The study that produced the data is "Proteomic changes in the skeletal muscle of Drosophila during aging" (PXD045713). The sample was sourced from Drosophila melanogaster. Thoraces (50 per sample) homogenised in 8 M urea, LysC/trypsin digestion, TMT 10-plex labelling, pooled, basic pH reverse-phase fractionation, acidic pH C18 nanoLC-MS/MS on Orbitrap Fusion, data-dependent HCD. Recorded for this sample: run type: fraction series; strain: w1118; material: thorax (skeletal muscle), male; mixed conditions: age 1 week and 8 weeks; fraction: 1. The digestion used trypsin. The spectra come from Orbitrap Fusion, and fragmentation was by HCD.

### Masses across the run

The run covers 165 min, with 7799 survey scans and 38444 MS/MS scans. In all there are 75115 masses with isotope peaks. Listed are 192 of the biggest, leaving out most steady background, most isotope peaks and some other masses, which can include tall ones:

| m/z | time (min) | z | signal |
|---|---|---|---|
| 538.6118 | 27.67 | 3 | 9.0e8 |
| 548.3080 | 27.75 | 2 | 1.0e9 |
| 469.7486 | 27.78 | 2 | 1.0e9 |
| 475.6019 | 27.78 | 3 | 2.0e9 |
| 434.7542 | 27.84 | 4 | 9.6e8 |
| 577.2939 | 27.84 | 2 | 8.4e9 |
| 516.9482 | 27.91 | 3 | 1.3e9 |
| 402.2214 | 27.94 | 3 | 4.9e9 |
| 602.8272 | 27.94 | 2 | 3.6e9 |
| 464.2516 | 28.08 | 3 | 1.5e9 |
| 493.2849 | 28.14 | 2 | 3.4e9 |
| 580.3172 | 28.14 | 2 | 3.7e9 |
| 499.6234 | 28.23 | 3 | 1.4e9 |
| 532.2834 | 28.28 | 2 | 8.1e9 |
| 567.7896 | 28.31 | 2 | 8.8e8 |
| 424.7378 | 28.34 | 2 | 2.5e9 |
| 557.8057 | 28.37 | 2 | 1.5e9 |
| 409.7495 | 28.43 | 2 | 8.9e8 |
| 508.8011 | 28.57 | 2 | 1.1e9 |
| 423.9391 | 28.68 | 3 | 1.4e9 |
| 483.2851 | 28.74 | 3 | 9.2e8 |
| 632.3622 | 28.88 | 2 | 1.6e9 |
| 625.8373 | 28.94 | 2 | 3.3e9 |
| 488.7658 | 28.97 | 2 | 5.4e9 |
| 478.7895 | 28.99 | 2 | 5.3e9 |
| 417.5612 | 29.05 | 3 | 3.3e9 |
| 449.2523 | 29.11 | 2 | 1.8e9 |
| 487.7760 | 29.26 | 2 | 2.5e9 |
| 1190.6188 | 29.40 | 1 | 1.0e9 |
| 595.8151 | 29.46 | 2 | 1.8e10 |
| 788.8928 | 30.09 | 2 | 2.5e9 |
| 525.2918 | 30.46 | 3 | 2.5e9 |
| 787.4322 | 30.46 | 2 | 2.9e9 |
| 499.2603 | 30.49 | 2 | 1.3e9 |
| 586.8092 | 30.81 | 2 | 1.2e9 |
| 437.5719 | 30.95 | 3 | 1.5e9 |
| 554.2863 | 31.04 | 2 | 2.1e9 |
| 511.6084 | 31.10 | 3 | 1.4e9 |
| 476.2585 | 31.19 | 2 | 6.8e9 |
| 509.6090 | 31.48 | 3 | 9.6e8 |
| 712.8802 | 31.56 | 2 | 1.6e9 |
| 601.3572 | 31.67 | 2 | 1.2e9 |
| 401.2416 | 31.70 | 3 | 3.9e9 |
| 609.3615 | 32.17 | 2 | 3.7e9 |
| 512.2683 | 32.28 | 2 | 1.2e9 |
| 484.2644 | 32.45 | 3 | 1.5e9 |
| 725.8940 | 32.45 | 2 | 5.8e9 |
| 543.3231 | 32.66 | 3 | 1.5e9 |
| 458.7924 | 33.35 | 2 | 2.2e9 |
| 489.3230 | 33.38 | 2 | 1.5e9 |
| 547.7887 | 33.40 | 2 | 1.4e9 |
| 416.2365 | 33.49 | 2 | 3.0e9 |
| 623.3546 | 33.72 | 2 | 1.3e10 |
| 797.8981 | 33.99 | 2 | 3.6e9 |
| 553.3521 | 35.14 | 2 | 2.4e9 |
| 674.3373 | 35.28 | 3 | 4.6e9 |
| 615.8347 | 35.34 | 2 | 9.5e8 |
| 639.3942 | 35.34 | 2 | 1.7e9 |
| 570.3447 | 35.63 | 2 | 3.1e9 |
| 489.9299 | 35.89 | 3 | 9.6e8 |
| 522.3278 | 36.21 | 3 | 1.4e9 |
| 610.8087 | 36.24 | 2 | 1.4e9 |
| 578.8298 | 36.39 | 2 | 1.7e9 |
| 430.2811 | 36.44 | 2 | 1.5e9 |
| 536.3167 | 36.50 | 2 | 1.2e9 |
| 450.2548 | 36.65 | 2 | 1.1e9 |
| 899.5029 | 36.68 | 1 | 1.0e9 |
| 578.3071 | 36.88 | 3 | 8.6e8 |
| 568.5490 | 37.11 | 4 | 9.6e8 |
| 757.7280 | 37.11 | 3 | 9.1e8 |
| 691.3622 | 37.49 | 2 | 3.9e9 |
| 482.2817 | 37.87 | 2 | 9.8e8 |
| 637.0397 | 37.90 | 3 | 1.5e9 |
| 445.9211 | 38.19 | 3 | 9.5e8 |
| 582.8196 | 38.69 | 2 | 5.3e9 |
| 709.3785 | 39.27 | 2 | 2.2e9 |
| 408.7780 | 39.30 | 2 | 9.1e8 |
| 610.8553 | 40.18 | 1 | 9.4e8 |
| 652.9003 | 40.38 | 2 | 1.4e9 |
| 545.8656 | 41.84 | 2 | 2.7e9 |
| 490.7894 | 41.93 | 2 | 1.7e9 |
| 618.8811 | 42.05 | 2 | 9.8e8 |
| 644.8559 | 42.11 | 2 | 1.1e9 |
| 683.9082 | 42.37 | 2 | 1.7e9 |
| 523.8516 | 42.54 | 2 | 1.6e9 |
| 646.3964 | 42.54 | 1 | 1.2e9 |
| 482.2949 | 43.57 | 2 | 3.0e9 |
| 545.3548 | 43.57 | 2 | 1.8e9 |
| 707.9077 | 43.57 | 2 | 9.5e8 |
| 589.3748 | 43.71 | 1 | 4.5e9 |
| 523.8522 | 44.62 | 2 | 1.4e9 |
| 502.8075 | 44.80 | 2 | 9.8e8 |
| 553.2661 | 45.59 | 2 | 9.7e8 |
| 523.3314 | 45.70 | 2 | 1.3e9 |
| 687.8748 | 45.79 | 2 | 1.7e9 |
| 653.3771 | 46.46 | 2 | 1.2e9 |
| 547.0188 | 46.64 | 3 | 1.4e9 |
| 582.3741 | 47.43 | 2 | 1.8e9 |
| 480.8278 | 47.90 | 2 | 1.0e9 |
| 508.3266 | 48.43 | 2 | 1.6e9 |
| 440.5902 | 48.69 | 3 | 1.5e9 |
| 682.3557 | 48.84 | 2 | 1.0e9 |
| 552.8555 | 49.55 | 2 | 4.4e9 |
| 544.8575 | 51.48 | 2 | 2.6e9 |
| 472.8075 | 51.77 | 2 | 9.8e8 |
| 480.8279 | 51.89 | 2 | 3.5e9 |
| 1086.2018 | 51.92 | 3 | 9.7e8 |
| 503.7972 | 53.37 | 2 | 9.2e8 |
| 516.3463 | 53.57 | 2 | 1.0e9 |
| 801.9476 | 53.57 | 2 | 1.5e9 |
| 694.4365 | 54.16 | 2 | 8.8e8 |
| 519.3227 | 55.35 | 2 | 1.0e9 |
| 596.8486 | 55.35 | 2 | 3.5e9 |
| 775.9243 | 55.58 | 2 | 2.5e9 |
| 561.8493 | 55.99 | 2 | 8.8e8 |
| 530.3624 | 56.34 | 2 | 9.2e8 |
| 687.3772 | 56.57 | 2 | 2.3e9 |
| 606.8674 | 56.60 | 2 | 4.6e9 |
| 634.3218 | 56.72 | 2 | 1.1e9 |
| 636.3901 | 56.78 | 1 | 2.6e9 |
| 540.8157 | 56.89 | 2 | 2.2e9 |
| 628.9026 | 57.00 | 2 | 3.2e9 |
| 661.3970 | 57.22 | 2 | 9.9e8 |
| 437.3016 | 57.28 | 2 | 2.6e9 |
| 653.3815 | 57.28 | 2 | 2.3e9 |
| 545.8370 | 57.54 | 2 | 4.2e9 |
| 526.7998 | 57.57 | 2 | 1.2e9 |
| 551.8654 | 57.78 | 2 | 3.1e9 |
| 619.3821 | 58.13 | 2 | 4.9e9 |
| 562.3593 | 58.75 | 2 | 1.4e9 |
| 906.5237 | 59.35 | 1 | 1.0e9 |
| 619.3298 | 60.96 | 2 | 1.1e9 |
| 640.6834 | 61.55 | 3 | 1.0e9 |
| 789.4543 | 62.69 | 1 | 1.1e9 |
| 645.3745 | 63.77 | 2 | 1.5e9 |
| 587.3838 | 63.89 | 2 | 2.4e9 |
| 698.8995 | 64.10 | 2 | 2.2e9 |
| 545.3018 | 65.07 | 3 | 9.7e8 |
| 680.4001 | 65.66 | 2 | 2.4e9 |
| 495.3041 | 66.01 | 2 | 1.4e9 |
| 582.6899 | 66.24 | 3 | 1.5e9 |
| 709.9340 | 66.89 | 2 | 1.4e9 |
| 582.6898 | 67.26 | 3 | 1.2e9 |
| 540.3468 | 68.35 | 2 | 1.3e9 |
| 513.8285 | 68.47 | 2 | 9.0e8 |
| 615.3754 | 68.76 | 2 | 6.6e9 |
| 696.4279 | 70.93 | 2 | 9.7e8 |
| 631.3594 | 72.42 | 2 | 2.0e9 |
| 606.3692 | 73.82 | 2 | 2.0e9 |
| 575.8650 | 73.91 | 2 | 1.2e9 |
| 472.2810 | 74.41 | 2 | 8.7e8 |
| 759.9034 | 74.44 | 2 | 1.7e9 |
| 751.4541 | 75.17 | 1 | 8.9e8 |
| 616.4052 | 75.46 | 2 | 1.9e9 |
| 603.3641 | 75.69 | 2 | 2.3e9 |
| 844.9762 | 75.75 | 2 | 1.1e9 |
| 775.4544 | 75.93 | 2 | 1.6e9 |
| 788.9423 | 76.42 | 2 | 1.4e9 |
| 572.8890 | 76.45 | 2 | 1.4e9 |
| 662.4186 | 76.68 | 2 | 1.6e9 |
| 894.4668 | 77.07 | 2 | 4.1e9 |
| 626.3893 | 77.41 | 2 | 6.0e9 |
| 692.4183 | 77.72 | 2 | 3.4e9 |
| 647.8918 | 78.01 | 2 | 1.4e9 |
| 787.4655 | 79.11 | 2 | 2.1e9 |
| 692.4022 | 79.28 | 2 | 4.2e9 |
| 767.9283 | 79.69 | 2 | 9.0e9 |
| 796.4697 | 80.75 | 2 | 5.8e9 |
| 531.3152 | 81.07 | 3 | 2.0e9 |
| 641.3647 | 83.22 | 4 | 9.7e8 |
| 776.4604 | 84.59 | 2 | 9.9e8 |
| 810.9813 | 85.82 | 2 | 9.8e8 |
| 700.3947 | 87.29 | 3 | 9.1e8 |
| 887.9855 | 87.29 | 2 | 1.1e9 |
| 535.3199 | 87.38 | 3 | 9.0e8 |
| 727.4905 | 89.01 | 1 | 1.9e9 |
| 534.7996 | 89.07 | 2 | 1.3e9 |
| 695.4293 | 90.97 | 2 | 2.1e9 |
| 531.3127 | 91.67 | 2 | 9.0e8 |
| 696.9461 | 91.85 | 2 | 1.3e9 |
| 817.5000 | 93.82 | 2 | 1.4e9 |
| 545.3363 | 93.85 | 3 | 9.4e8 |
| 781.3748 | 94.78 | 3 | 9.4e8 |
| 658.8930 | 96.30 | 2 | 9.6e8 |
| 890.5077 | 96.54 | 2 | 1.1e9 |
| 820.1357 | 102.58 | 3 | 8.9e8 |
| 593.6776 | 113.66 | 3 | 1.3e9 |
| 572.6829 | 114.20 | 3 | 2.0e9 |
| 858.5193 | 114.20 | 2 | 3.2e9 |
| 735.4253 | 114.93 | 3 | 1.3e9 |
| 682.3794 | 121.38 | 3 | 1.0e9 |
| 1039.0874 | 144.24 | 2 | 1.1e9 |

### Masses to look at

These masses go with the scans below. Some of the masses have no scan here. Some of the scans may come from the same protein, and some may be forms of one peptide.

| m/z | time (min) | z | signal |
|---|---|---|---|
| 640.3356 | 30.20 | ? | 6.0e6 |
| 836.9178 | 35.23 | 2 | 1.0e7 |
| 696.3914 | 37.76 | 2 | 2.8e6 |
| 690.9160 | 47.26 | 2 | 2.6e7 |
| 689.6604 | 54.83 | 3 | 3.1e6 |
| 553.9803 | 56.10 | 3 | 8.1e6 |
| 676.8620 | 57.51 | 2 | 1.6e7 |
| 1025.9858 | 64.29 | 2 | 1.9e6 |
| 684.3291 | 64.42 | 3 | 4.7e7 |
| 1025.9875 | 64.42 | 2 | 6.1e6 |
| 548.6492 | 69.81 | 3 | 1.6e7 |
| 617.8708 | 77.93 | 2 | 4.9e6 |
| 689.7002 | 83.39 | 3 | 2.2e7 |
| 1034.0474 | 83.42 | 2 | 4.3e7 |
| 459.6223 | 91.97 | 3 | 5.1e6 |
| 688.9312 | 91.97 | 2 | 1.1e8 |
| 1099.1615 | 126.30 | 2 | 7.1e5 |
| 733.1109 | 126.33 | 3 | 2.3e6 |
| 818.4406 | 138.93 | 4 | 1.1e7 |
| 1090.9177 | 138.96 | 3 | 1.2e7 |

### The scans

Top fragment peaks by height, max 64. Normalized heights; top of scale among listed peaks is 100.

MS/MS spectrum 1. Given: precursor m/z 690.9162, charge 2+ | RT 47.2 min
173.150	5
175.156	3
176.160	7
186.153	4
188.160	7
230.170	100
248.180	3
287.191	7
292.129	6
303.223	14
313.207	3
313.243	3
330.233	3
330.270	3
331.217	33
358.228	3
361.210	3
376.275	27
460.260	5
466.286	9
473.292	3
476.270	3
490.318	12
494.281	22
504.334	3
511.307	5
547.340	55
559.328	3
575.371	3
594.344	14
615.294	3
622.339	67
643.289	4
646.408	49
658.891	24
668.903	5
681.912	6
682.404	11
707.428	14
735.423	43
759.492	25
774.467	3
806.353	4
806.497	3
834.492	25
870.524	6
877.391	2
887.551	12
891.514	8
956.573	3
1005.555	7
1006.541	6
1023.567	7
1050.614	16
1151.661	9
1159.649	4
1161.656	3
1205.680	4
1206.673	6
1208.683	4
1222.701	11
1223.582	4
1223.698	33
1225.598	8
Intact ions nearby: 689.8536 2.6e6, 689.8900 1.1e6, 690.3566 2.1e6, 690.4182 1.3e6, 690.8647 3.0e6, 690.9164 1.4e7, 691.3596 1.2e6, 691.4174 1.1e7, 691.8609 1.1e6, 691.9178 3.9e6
Ions assigned:
  376.275 y1
  490.318 y2
  547.340 y3
  646.408 y4
  759.492 y5
  887.551 y6
  1050.614 y7
  331.217 b1
  494.281 b2
  622.339 b3
  735.423 b4
  834.492 b5
  891.514 b6
  1005.555 b7
  473.292 y2-NH3
  870.524 y6-NH3
  476.270 b2-H2O
  303.223 a1
  466.286 a2
  594.344 a3
  707.428 a4
  806.497 a5
  681.912 parent-H2O(2+)
  682.404 parent-NH3(2+)
  292.129 internal-YQ
  230.170 intact tag
Ranking:
  [+229.1629]-TYQIVGNK[+229.1629] [99%]

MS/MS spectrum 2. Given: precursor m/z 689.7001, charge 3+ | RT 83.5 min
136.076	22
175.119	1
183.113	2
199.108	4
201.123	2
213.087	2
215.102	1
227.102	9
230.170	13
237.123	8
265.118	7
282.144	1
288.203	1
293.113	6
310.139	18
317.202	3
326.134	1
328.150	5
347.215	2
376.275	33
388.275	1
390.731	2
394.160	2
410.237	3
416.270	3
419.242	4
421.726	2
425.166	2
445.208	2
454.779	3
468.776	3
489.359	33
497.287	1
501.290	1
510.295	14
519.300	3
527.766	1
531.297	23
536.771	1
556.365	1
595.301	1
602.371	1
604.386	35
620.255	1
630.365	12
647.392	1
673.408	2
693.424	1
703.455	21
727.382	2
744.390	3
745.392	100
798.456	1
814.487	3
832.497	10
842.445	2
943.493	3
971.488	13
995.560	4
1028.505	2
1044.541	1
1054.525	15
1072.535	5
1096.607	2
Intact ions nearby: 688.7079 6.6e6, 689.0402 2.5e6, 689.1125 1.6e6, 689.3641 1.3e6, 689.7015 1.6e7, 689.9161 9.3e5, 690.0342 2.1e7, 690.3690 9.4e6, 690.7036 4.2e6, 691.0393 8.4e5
Ions assigned:
  376.275 y1
  489.359 y2
  604.386 y3
  703.455 y4
  832.497 y5
  995.560 y6
  1096.607 y7
  317.202 b1
  416.270 b2
  531.297 b3
  630.365 b4
  745.392 b5
  842.445 b6
  971.488 b7
  1072.535 b8
  814.487 y5-H2O
  727.382 b5-H2O
  1054.525 b8-H2O
  388.275 a2
  602.371 a4
  943.493 a7
  1044.541 a8
  199.108 internal-PE-CO
  213.087 internal-DP
  215.102 internal-VD
  227.102 internal-PE
  237.123 internal-TY-CO
  265.118 internal-TY
  293.113 internal-YE
  310.139 internal-PET-H2O
  328.150 internal-PET
  394.160 internal-ETY
  620.255 internal-PETYE
  136.076 Y immonium
  230.170 intact tag
Ranking:
  [+229.1629]-SVDVDPETYEVDIK[+229.1629] [99%]

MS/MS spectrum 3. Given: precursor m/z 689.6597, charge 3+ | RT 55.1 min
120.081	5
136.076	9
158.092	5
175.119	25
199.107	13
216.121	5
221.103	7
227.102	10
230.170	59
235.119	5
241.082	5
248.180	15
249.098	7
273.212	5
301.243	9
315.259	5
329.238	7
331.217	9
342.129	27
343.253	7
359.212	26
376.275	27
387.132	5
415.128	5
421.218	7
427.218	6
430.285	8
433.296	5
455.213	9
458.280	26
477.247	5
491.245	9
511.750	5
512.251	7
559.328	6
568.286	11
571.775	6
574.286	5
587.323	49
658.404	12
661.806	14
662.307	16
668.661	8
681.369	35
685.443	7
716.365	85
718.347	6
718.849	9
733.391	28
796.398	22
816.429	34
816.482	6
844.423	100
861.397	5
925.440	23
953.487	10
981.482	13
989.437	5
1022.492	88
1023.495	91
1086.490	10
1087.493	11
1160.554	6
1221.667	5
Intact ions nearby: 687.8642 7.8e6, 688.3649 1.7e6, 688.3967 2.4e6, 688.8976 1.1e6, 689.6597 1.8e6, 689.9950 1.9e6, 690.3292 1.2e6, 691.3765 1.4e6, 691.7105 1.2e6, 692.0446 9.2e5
Ions assigned:
  175.119 y1
  989.437 y7
  1086.490 y8
  359.212 b1
  458.280 b2
  587.323 b3
  716.365 b4
  844.423 b5
  981.482 b6
  491.245 b6(2+)
  661.806 b9(2+)
  718.347 b10(2+)
  158.092 y1-NH3
  421.218 y3-CH4SO
  568.286 y4-CH4SO
  681.369 y5-CH4SO
  796.398 y6-CH4SO
  925.440 y7-CH4SO
  1022.492 y8-CH4SO
  331.217 a1
  430.285 a2
  559.328 a3
  816.429 a5
  953.487 a6
  342.129 internal-PED
  455.213 internal-PEDL
  120.081 F immonium
  136.076 Y immonium
  230.170 intact tag
  662.307 b9(2+)+i
  718.849 b10(2+)+i
  1023.495 y8-CH4SO+i
  1087.493 y8+i
Ranking:
  [+229.1629]-EVEEQHPEDLFYM[+15.9949]R [99%]

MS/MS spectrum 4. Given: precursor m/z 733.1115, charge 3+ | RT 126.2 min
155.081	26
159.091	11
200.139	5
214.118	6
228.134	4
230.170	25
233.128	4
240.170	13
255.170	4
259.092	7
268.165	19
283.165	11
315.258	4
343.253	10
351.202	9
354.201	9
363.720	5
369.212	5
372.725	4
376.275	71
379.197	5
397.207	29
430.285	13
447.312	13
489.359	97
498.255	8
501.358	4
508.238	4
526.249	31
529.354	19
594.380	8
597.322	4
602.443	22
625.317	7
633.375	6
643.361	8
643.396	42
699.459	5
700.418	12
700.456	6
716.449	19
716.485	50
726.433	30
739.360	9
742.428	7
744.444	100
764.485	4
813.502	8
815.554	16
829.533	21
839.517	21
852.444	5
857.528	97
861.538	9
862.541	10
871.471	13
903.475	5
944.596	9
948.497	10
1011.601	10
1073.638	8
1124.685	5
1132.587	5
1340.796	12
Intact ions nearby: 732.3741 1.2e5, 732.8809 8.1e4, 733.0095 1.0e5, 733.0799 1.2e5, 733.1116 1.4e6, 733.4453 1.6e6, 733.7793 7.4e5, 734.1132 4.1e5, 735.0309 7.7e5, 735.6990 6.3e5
Ions assigned:
  376.275 y1
  489.359 y2
  602.443 y3
  716.485 y4
  815.554 y5
  944.596 y6
  1073.638 y7
  1340.796 y10
  343.253 b1
  430.285 b2
  529.354 b3
  643.396 b4
  744.444 b5
  857.528 b6
  1011.601 b8
  1124.685 b9
  699.459 y4-NH3
  726.433 b5-H2O
  839.517 b6-H2O
  315.258 a1
  501.358 a3
  716.449 a5
  829.533 a6
  155.081 internal-PG
  200.139 internal-NI-CO
  214.118 internal-VN
  228.134 internal-NI
  259.092 internal-EE
  268.165 internal-IPG
  369.212 internal-TIPG
  397.207 internal-PGIE
  526.249 internal-PGIEE
  625.317 internal-PGIEEV
  230.170 intact tag
Ranking:
  [+229.1629]-LSVNTIPGIEEVNIIK[+229.1629] [99%]

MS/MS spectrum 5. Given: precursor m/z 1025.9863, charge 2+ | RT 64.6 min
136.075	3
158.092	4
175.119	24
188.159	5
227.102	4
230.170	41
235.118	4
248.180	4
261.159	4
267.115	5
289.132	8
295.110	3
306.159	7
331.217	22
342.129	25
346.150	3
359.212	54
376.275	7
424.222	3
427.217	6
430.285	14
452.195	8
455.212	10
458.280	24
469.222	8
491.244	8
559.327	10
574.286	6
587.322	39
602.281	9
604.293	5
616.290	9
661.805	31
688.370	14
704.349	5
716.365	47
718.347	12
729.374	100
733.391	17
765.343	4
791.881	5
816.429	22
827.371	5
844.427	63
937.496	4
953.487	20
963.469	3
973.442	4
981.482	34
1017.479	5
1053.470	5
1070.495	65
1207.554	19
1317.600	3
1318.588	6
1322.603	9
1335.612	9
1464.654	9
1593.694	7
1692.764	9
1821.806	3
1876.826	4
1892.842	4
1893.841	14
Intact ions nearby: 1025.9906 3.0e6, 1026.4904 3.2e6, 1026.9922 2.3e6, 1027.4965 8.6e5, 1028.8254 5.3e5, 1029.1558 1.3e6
Relative to scan 3, this peptide measures about 16.00 Da lighter. Recurring here: that scan's b2, b3, b4, b5, b6, b9(2+), b10(2+) and y1. Shifted by that mass: scan 3's y7 to 973.442, y8 to 1070.495.
Ions assigned:
  175.119 y1
  306.159 y2
  469.222 y3
  616.290 y4
  729.374 y5
  973.442 y7
  1070.495 y8
  1207.554 y9
  1335.612 y10
  1464.654 y11
  1593.694 y12
  1692.764 y13
  359.212 b1
  458.280 b2
  587.322 b3
  716.365 b4
  844.427 b5
  981.482 b6
  604.293 b8(2+)
  1322.603 b9
  661.805 b9(2+)
  718.347 b10(2+)
  791.881 b11(2+)
  158.092 y1-NH3
  289.132 y2-NH3
  452.195 y3-NH3
  827.371 y6-NH3
  1053.470 y8-NH3
  1317.600 y10-H2O
  1318.588 y10-NH3
  963.469 b6-H2O
  331.217 a1
  430.285 a2
  559.327 a3
  688.370 a4
  816.429 a5
  953.487 a6
  1017.479 parent-NH3(2+)
  227.102 internal-PE
  235.118 internal-HP
  261.159 internal-LF
  267.115 internal-YM-CO
  295.110 internal-YM
  342.129 internal-PED
  424.222 internal-LFY
  455.212 internal-PEDL
  602.281 internal-PEDLF
  765.343 internal-PEDLFY
  136.075 Y immonium
  230.170 intact tag
Ranking:
  [+229.1629]-EVEEQHPEDLFYMR [99%]

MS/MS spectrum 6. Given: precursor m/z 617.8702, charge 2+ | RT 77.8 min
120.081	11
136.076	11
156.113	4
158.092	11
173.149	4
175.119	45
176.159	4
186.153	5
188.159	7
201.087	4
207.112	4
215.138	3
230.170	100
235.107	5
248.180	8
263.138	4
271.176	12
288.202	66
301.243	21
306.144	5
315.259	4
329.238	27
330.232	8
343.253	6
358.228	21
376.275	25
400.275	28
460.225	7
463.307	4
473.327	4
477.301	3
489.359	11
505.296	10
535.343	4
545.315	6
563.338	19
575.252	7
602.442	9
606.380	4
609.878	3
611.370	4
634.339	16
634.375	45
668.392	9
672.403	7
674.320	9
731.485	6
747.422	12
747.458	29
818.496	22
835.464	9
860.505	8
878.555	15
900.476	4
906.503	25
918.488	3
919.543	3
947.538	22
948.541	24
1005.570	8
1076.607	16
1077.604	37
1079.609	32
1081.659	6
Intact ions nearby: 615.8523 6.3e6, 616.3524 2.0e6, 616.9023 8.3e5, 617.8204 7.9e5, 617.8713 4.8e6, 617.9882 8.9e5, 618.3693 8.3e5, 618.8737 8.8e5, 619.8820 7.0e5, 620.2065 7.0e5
Ions assigned:
  175.119 y1
  288.202 y2
  672.403 y6
  835.464 y7
  906.503 y8
  329.238 b1
  400.275 b2
  563.338 b3
  634.375 b4
  747.458 b5
  818.496 b6
  947.538 b7
  158.092 y1-NH3
  271.176 y2-NH3
  301.243 a1
  535.343 a3
  606.380 a4
  919.543 a7
  201.087 internal-AE
  207.112 internal-AY-CO
  235.107 internal-AY
  306.144 internal-AYA
  136.076 Y immonium
  230.170 intact tag
  948.541 b7+i
Ranking:
  [+229.1629]-VAYALAEIR [99%]

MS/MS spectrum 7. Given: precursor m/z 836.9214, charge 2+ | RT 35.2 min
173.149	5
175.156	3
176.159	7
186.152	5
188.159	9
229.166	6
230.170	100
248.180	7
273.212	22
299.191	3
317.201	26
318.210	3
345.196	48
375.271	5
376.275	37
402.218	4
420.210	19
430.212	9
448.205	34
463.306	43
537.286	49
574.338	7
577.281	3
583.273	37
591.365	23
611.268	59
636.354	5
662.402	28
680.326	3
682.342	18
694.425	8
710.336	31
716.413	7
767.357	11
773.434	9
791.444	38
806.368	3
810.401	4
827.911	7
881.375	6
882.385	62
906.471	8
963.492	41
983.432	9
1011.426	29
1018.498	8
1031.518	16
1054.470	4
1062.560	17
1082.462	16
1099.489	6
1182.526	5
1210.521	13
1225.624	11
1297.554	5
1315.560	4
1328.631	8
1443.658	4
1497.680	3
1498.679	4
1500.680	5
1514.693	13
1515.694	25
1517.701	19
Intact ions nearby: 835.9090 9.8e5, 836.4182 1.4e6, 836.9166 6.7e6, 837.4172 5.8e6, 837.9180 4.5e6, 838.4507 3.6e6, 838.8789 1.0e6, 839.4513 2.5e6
Ions assigned:
  376.275 y1
  463.306 y2
  591.365 y3
  662.402 y4
  791.444 y5
  906.471 y6
  963.492 y7
  1062.560 y8
  1225.624 y9
  1328.631 y10
  345.196 b1
  448.205 b2
  611.268 b3
  710.336 b4
  767.357 b5
  882.385 b6
  1011.426 b7
  1082.462 b8
  1210.521 b9
  1297.554 b10
  574.338 y3-NH3
  773.434 y5-H2O
  317.201 a1
  420.210 a2
  583.273 a3
  682.342 a4
  983.432 a7
  1054.470 a8
  1182.526 a9
  827.911 parent-H2O(2+)
  230.170 intact tag
Ranking:
  [+229.1629]-DCYVGDEAQSK[+229.1629] [90%]

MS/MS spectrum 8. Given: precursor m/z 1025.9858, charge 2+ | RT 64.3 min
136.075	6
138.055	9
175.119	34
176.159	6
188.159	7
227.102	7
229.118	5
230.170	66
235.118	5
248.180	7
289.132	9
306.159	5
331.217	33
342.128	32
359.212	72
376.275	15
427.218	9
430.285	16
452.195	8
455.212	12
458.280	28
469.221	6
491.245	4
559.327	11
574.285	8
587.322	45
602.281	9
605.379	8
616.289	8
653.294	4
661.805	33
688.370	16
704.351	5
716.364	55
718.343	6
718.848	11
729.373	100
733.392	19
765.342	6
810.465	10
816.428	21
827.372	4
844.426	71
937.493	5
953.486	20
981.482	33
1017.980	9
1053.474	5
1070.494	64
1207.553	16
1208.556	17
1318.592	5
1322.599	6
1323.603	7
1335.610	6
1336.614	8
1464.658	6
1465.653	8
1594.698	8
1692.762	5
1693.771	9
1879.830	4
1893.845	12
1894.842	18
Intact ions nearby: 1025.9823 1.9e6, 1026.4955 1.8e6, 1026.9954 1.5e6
The same precursor as scan 5 and at about the same time. The peaks in common include scan 5's y3, y4, y5, y8, y9, y10, y11 and y13.
Ions assigned:
  175.119 y1
  306.159 y2
  469.221 y3
  616.289 y4
  729.373 y5
  1070.494 y8
  1207.553 y9
  1335.610 y10
  1464.658 y11
  1692.762 y13
  359.212 b1
  458.280 b2
  587.322 b3
  716.364 b4
  844.426 b5
  981.482 b6
  1322.599 b9
  661.805 b9(2+)
  718.343 b10(2+)
  289.132 y2-NH3
  452.195 y3-NH3
  827.372 y6-NH3
  1053.474 y8-NH3
  1318.592 y10-NH3
  653.294 b9-NH3(2+)
  331.217 a1
  430.285 a2
  559.327 a3
  688.370 a4
  816.428 a5
  953.486 a6
  227.102 internal-PE
  229.118 internal-VE
  235.118 internal-HP
  342.128 internal-PED
  455.212 internal-PEDL
  602.281 internal-PEDLF
  765.342 internal-PEDLFY
  136.075 Y immonium
  230.170 intact tag
  1208.556 y9+i
  1323.603 b9+i
  1336.614 y10+i
  1465.653 y11+i
  1693.771 y13+i
Ranking:
  [+229.1629]-EVEEQHPEDLFYMR [99%]

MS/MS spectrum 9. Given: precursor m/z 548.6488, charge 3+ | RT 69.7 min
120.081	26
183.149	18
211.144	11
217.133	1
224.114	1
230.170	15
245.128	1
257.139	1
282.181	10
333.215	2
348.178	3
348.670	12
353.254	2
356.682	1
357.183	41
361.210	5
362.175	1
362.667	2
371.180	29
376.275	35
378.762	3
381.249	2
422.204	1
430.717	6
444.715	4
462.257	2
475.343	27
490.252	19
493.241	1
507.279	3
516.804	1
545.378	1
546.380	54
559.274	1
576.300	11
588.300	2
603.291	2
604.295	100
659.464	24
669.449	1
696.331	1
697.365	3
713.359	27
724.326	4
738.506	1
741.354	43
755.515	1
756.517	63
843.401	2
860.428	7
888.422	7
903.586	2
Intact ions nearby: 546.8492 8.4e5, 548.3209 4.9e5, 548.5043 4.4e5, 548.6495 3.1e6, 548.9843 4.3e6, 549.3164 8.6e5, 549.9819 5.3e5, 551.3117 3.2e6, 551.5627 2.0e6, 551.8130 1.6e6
Ions assigned:
  376.275 y1
  475.343 y2
  546.380 y3
  659.464 y4
  756.517 y5
  378.762 y5(2+)
  903.586 y6
  361.210 b1
  490.252 b2
  604.295 b3
  741.354 b4
  371.180 b4(2+)
  888.422 b5
  444.715 b5(2+)
  493.241 b6(2+)
  724.326 b4-NH3
  362.175 b4-H2O(2+)
  362.667 b4-NH3(2+)
  333.215 a1
  462.257 a2
  576.300 a3
  713.359 a4
  860.428 a5
  183.149 internal-PL-CO
  211.144 internal-PL
  217.133 internal-FP-CO
  245.128 internal-FP
  282.181 internal-PLA
  381.249 internal-PLAV
  120.081 F immonium
  230.170 intact tag
Ranking:
  [+229.1629]-MENHFPLAVK[+229.1629] [99%]

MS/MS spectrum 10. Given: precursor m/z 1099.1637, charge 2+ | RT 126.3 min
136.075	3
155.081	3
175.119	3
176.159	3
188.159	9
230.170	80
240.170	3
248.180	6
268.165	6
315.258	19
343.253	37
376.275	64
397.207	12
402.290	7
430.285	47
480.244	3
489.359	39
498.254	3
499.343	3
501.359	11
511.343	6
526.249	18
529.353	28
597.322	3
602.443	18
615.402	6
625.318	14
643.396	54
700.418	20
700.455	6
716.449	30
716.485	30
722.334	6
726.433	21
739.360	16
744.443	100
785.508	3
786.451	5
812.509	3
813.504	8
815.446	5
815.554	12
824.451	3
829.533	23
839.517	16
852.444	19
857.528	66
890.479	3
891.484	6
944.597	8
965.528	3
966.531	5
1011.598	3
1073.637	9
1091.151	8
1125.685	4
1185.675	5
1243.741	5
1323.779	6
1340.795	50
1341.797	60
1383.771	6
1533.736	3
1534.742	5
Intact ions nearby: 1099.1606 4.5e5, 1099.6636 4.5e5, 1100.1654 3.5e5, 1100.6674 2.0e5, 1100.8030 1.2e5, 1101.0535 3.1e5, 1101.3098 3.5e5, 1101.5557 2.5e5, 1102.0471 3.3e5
The same neutral mass as scan 4, in a different charge state and at about the same time. Recurring here: scan 4's y1, y2, y3, y4, y5, y6, y7 and y10.
Ions assigned:
  376.275 y1
  489.359 y2
  602.443 y3
  716.485 y4
  815.554 y5
  944.597 y6
  1073.637 y7
  1243.741 y9
  1340.795 y10
  343.253 b1
  430.285 b2
  529.353 b3
  643.396 b4
  744.443 b5
  857.528 b6
  1011.598 b8
  1323.779 y10-NH3
  511.343 b3-H2O
  726.433 b5-H2O
  839.517 b6-H2O
  315.258 a1
  402.290 a2
  501.359 a3
  615.402 a4
  716.449 a5
  829.533 a6
  155.081 internal-PG
  268.165 internal-IPG
  397.207 internal-PGIE
  526.249 internal-PGIEE
  625.318 internal-PGIEEV
  230.170 intact tag
  1341.797 y10+i
Ranking:
  [+229.1629]-LSVNTIPGIEEVNIIK[+229.1629] [99%]

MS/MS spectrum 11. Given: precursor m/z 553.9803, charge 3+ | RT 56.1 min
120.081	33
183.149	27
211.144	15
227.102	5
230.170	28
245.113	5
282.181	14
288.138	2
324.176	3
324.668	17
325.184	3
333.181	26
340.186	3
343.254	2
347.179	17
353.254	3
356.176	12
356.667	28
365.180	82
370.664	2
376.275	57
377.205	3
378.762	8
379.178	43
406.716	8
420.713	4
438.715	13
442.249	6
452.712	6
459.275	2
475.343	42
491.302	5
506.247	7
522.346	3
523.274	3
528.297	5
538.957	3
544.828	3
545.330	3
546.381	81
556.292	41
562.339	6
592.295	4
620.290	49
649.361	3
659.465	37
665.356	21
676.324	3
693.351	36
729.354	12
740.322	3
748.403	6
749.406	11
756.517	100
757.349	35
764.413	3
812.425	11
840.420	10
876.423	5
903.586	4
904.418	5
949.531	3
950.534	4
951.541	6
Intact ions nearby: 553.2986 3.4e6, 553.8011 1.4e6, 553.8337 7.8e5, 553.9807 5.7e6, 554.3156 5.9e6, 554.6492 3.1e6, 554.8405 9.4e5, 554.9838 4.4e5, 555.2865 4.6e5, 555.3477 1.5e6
Compared with scan 9, the neutral mass is about 15.99 Da heavier. Shared peaks include that scan's y1, y2, y3, y4, y5, y5(2+) and y6. Moved by the same mass, divided by the ion's charge: that scan's b1 to 377.205, b2 to 506.247, b3 to 620.290, b4 to 757.349, b4(2+) to 379.178.
Ions assigned:
  376.275 y1
  475.343 y2
  546.381 y3
  659.465 y4
  756.517 y5
  378.762 y5(2+)
  903.586 y6
  377.205 b1
  506.247 b2
  620.290 b3
  757.349 b4
  379.178 b4(2+)
  904.418 b5
  452.712 b5(2+)
  442.249 b2-CH4SO
  556.292 b3-CH4SO
  693.351 b4-CH4SO
  740.322 b4-NH3
  370.664 b4-NH3(2+)
  840.420 b5-CH4SO
  592.295 a3
  729.354 a4
  876.423 a5
  183.149 internal-PL-CO
  211.144 internal-PL
  282.181 internal-PLA
  120.081 F immonium
  230.170 intact tag
Ranking:
  [+229.1629]-M[+15.9949]ENHFPLAVK[+229.1629] [99%]

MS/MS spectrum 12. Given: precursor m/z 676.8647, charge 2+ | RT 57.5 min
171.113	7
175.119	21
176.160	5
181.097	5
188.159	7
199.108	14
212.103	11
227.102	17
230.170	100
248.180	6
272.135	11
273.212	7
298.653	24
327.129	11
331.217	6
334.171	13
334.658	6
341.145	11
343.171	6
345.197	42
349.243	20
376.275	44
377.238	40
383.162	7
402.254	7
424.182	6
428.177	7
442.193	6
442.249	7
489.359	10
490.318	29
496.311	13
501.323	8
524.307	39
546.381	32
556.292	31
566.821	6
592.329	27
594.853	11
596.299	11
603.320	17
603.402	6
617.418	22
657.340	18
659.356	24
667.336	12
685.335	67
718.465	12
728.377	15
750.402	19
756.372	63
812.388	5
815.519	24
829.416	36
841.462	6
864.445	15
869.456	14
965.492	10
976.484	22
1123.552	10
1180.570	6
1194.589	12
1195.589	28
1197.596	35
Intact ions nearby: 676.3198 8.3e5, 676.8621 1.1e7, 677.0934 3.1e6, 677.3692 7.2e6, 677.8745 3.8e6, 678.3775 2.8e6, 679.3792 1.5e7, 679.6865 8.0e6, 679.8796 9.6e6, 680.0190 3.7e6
Ions assigned:
  175.119 y1
  603.320 y5
  829.416 y7
  976.484 y8
  377.238 b1
  524.307 b2
  750.402 b4
  864.445 b5
  965.492 b6
  272.135 y2-NH3
  812.388 y7-NH3
  349.243 a1
  496.311 a2
  341.145 internal-PEN
  442.193 internal-PENT
  230.170 intact tag
Ranking:
  [+229.1629]-FFPENTVNR [90%]

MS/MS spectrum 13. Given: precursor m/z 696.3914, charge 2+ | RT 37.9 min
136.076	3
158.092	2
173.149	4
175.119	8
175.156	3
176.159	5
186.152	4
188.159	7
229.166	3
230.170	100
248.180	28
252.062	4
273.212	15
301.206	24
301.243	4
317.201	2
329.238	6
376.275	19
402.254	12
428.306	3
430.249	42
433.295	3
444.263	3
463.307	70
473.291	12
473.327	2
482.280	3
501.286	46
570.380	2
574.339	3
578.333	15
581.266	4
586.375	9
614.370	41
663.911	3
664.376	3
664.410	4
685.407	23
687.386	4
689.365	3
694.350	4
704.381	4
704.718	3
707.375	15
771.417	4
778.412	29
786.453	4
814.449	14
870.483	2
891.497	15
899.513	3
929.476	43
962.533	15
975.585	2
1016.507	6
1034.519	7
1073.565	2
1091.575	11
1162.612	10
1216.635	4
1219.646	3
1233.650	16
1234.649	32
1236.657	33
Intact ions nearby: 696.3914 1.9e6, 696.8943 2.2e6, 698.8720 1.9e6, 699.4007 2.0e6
Ions assigned:
  376.275 y1
  463.307 y2
  578.333 y3
  707.375 y4
  778.412 y5
  891.497 y6
  962.533 y7
  1091.575 y8
  301.206 b1
  430.249 b2
  501.286 b3
  614.370 b4
  685.407 b5
  814.449 b6
  929.476 b7
  1016.507 b8
  689.365 y4-H2O
  1073.565 y8-H2O
  273.212 a1
  402.254 a2
  473.291 a3
  586.375 a4
  786.453 a6
  687.386 parent-H2O(2+)
  230.170 intact tag
Ranking:
  [+229.1629]-AEALAEDSK[+229.1629] [99%]

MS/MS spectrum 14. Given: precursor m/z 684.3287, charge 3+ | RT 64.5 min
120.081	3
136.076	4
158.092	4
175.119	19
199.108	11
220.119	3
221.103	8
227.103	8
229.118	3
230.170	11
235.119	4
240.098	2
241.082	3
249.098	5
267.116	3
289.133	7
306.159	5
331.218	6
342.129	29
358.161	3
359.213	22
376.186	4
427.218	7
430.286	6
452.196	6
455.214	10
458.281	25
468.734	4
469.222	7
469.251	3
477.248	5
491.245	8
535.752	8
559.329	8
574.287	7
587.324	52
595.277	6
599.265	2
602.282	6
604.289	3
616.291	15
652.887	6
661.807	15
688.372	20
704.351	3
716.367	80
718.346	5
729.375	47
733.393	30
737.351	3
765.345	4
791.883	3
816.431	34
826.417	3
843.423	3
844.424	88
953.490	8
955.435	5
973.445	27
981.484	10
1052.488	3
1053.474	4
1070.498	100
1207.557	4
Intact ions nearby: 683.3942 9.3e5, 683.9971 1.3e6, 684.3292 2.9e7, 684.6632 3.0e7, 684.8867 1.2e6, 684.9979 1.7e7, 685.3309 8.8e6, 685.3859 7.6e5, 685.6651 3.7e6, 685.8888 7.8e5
Same neutral mass as scan 5, in a different charge state and at about the same time. Shared peaks include that scan's b11(2+), y1, y2, y3, y4, y5, y7 and y8.
Ions assigned:
  175.119 y1
  306.159 y2
  469.222 y3
  616.291 y4
  729.375 y5
  973.445 y7
  1070.498 y8
  535.752 y8(2+)
  359.213 b1
  458.281 b2
  587.324 b3
  716.367 b4
  844.424 b5
  981.484 b6
  491.245 b6(2+)
  604.289 b8(2+)
  661.807 b9(2+)
  718.346 b10(2+)
  791.883 b11(2+)
  158.092 y1-NH3
  289.133 y2-NH3
  452.196 y3-NH3
  599.265 y4-NH3
  955.435 y7-H2O
  1052.488 y8-H2O
  1053.474 y8-NH3
  826.417 b5-H2O
  331.218 a1
  430.286 a2
  559.329 a3
  688.372 a4
  816.431 a5
  953.490 a6
  199.108 internal-PE-CO
  227.103 internal-PE
  229.118 internal-VE
  235.119 internal-HP
  342.129 internal-PED
  358.161 internal-VEE
  376.186 internal-DLF
  455.214 internal-PEDL
  602.282 internal-PEDLF
  765.345 internal-PEDLFY
  120.081 F immonium
  136.076 Y immonium
  230.170 intact tag
Ranking:
  [+229.1629]-EVEEQHPEDLFYMR [99%]

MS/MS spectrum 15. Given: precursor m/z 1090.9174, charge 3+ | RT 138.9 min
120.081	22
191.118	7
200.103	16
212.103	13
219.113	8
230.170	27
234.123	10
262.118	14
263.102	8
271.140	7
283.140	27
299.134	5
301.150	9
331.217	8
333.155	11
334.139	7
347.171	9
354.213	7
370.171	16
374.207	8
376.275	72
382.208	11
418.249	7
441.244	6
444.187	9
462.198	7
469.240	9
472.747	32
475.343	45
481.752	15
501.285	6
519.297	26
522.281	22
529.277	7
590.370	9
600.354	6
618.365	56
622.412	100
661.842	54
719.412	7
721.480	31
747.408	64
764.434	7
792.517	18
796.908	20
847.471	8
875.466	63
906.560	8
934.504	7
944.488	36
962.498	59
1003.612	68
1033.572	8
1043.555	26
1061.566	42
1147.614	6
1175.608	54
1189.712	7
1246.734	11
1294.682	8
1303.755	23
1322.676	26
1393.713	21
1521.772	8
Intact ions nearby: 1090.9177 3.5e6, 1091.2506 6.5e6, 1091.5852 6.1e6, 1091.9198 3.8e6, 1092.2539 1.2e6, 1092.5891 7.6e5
Ions assigned:
  376.275 y1
  475.343 y2
  622.412 y3
  721.480 y4
  792.517 y5
  906.560 y6
  1003.612 y7
  1189.712 y9
  1246.734 y10
  1303.755 y11
  331.217 b1
  418.249 b2
  519.297 b3
  618.365 b4
  747.408 b5
  875.466 b6
  962.498 b7
  1061.566 b8
  1175.608 b9
  1322.676 b10
  1393.713 b11
  1521.772 b12
  501.285 b3-H2O
  600.354 b4-H2O
  944.488 b7-H2O
  1043.555 b8-H2O
  590.370 a4
  719.412 a5
  847.471 a6
  934.504 a7
  1033.572 a8
  1147.614 a9
  1294.682 a10
  191.118 internal-FA-CO
  200.103 internal-AQ
  212.103 internal-PN
  219.113 internal-FA
  234.123 internal-NF-CO
  262.118 internal-NF
  263.102 internal-FD
  271.140 internal-AQA
  283.140 internal-PNA
  299.134 internal-SPN
  301.150 internal-SVN
  333.155 internal-NFA
  334.139 internal-AFD
  347.171 internal-FAQ
  370.171 internal-SPNA
  382.208 internal-PNAV
  462.198 internal-QAFD
  529.277 internal-PNAVF
  120.081 F immonium
  230.170 intact tag
Ranking:
  [+229.1629]-TSTVEQSVNFAQAFDLGGVSPNAVFVK[+229.1629] [99%]

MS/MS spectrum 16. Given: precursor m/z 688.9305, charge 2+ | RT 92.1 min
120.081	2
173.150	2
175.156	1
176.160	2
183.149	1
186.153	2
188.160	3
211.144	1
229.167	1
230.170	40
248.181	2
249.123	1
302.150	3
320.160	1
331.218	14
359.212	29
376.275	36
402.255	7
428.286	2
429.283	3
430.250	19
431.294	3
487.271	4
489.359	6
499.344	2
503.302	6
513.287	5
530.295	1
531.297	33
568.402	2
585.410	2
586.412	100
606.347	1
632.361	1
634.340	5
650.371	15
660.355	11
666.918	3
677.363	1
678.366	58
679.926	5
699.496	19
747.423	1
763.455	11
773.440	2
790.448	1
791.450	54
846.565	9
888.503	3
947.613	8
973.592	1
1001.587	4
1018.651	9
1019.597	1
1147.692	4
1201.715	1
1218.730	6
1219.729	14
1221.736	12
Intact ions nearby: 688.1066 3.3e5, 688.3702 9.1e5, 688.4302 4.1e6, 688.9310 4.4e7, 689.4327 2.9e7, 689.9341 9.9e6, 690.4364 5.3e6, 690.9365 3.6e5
Ions assigned:
  376.275 y1
  489.359 y2
  586.412 y3
  699.496 y4
  846.565 y5
  947.613 y6
  1018.651 y7
  359.212 b1
  430.250 b2
  531.297 b3
  678.366 b4
  791.450 b5
  888.503 b6
  1001.587 b7
  568.402 y3-H2O
  513.287 b3-H2O
  660.355 b4-H2O
  773.440 b5-H2O
  331.218 a1
  402.255 a2
  503.302 a3
  650.371 a4
  763.455 a5
  973.592 a7
  679.926 parent-H2O(2+)
  183.149 internal-LP-CO
  211.144 internal-LP
  249.123 internal-TF
  302.150 internal-ATF-H2O
  320.160 internal-ATF
  120.081 F immonium
  230.170 intact tag
Ranking:
  [+229.1629]-EATFLPLK[+229.1629] [99%]

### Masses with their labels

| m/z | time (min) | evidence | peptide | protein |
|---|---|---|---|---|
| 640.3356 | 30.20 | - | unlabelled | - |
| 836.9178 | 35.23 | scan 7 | [+229.1629]-DCYVGDEAQSK[+229.1629] | Act79B |
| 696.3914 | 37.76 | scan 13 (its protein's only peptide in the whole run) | [+229.1629]-AEALAEDSK[+229.1629] | Gug (rests on one peptide) |
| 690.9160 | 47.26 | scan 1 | [+229.1629]-TYQIVGNK[+229.1629] | RH02475p (Q9W2L6) |
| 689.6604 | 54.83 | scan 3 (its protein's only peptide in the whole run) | [+229.1629]-EVEEQHPEDLFYM[+15.9949]R | Uch (rests on one peptide) |
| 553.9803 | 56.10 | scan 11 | [+229.1629]-M[+15.9949]ENHFPLAVK[+229.1629] | qkr58E-2 |
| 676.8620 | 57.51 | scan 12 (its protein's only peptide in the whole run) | [+229.1629]-FFPENTVNR | Cyp4ac2 (rests on one peptide) |
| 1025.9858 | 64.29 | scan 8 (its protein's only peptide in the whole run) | [+229.1629]-EVEEQHPEDLFYMR | Uch (rests on one peptide) |
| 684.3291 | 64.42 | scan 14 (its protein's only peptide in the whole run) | [+229.1629]-EVEEQHPEDLFYMR | Uch (rests on one peptide) |
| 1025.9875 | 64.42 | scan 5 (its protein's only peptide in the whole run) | [+229.1629]-EVEEQHPEDLFYMR | Uch (rests on one peptide) |
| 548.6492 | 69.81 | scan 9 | [+229.1629]-MENHFPLAVK[+229.1629] | qkr58E-2 |
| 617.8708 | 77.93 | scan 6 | [+229.1629]-VAYALAEIR | qkr58E-2 |
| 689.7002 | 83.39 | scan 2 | [+229.1629]-SVDVDPETYEVDIK[+229.1629] | Sply |
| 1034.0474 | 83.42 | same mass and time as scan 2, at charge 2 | [+229.1629]-SVDVDPETYEVDIK[+229.1629] | Sply |
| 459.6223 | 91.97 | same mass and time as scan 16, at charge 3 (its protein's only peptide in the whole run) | [+229.1629]-EATFLPLK[+229.1629] | GH17623p (Q7K332) (rests on one peptide) |
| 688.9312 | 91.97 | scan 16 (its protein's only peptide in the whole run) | [+229.1629]-EATFLPLK[+229.1629] | GH17623p (Q7K332) (rests on one peptide) |
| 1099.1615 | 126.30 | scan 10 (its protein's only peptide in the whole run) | [+229.1629]-LSVNTIPGIEEVNIIK[+229.1629] | bic (rests on one peptide) |
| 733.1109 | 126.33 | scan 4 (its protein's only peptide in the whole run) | [+229.1629]-LSVNTIPGIEEVNIIK[+229.1629] | bic (rests on one peptide) |
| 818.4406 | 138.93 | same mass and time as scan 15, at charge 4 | [+229.1629]-TSTVEQSVNFAQAFDLGGVSPNAVFVK[+229.1629] | RH02475p (Q9W2L6) |
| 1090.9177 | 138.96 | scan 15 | [+229.1629]-TSTVEQSVNFAQAFDLGGVSPNAVFVK[+229.1629] | RH02475p (Q9W2L6) |

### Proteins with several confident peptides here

- Scans 1 and 15: 2 peptides of RH02475p (Dmel\CG9394, Q9W2L6). These scans cover residues 437-444 and 559-585 of its 679 residues.
- Scans 6, 9 and 11: 2 peptides of Quaking related 58E-2, isoform A (qkr58E-2, Q9W254). These scans cover residues 87-96 and 215-223 of its 416 residues.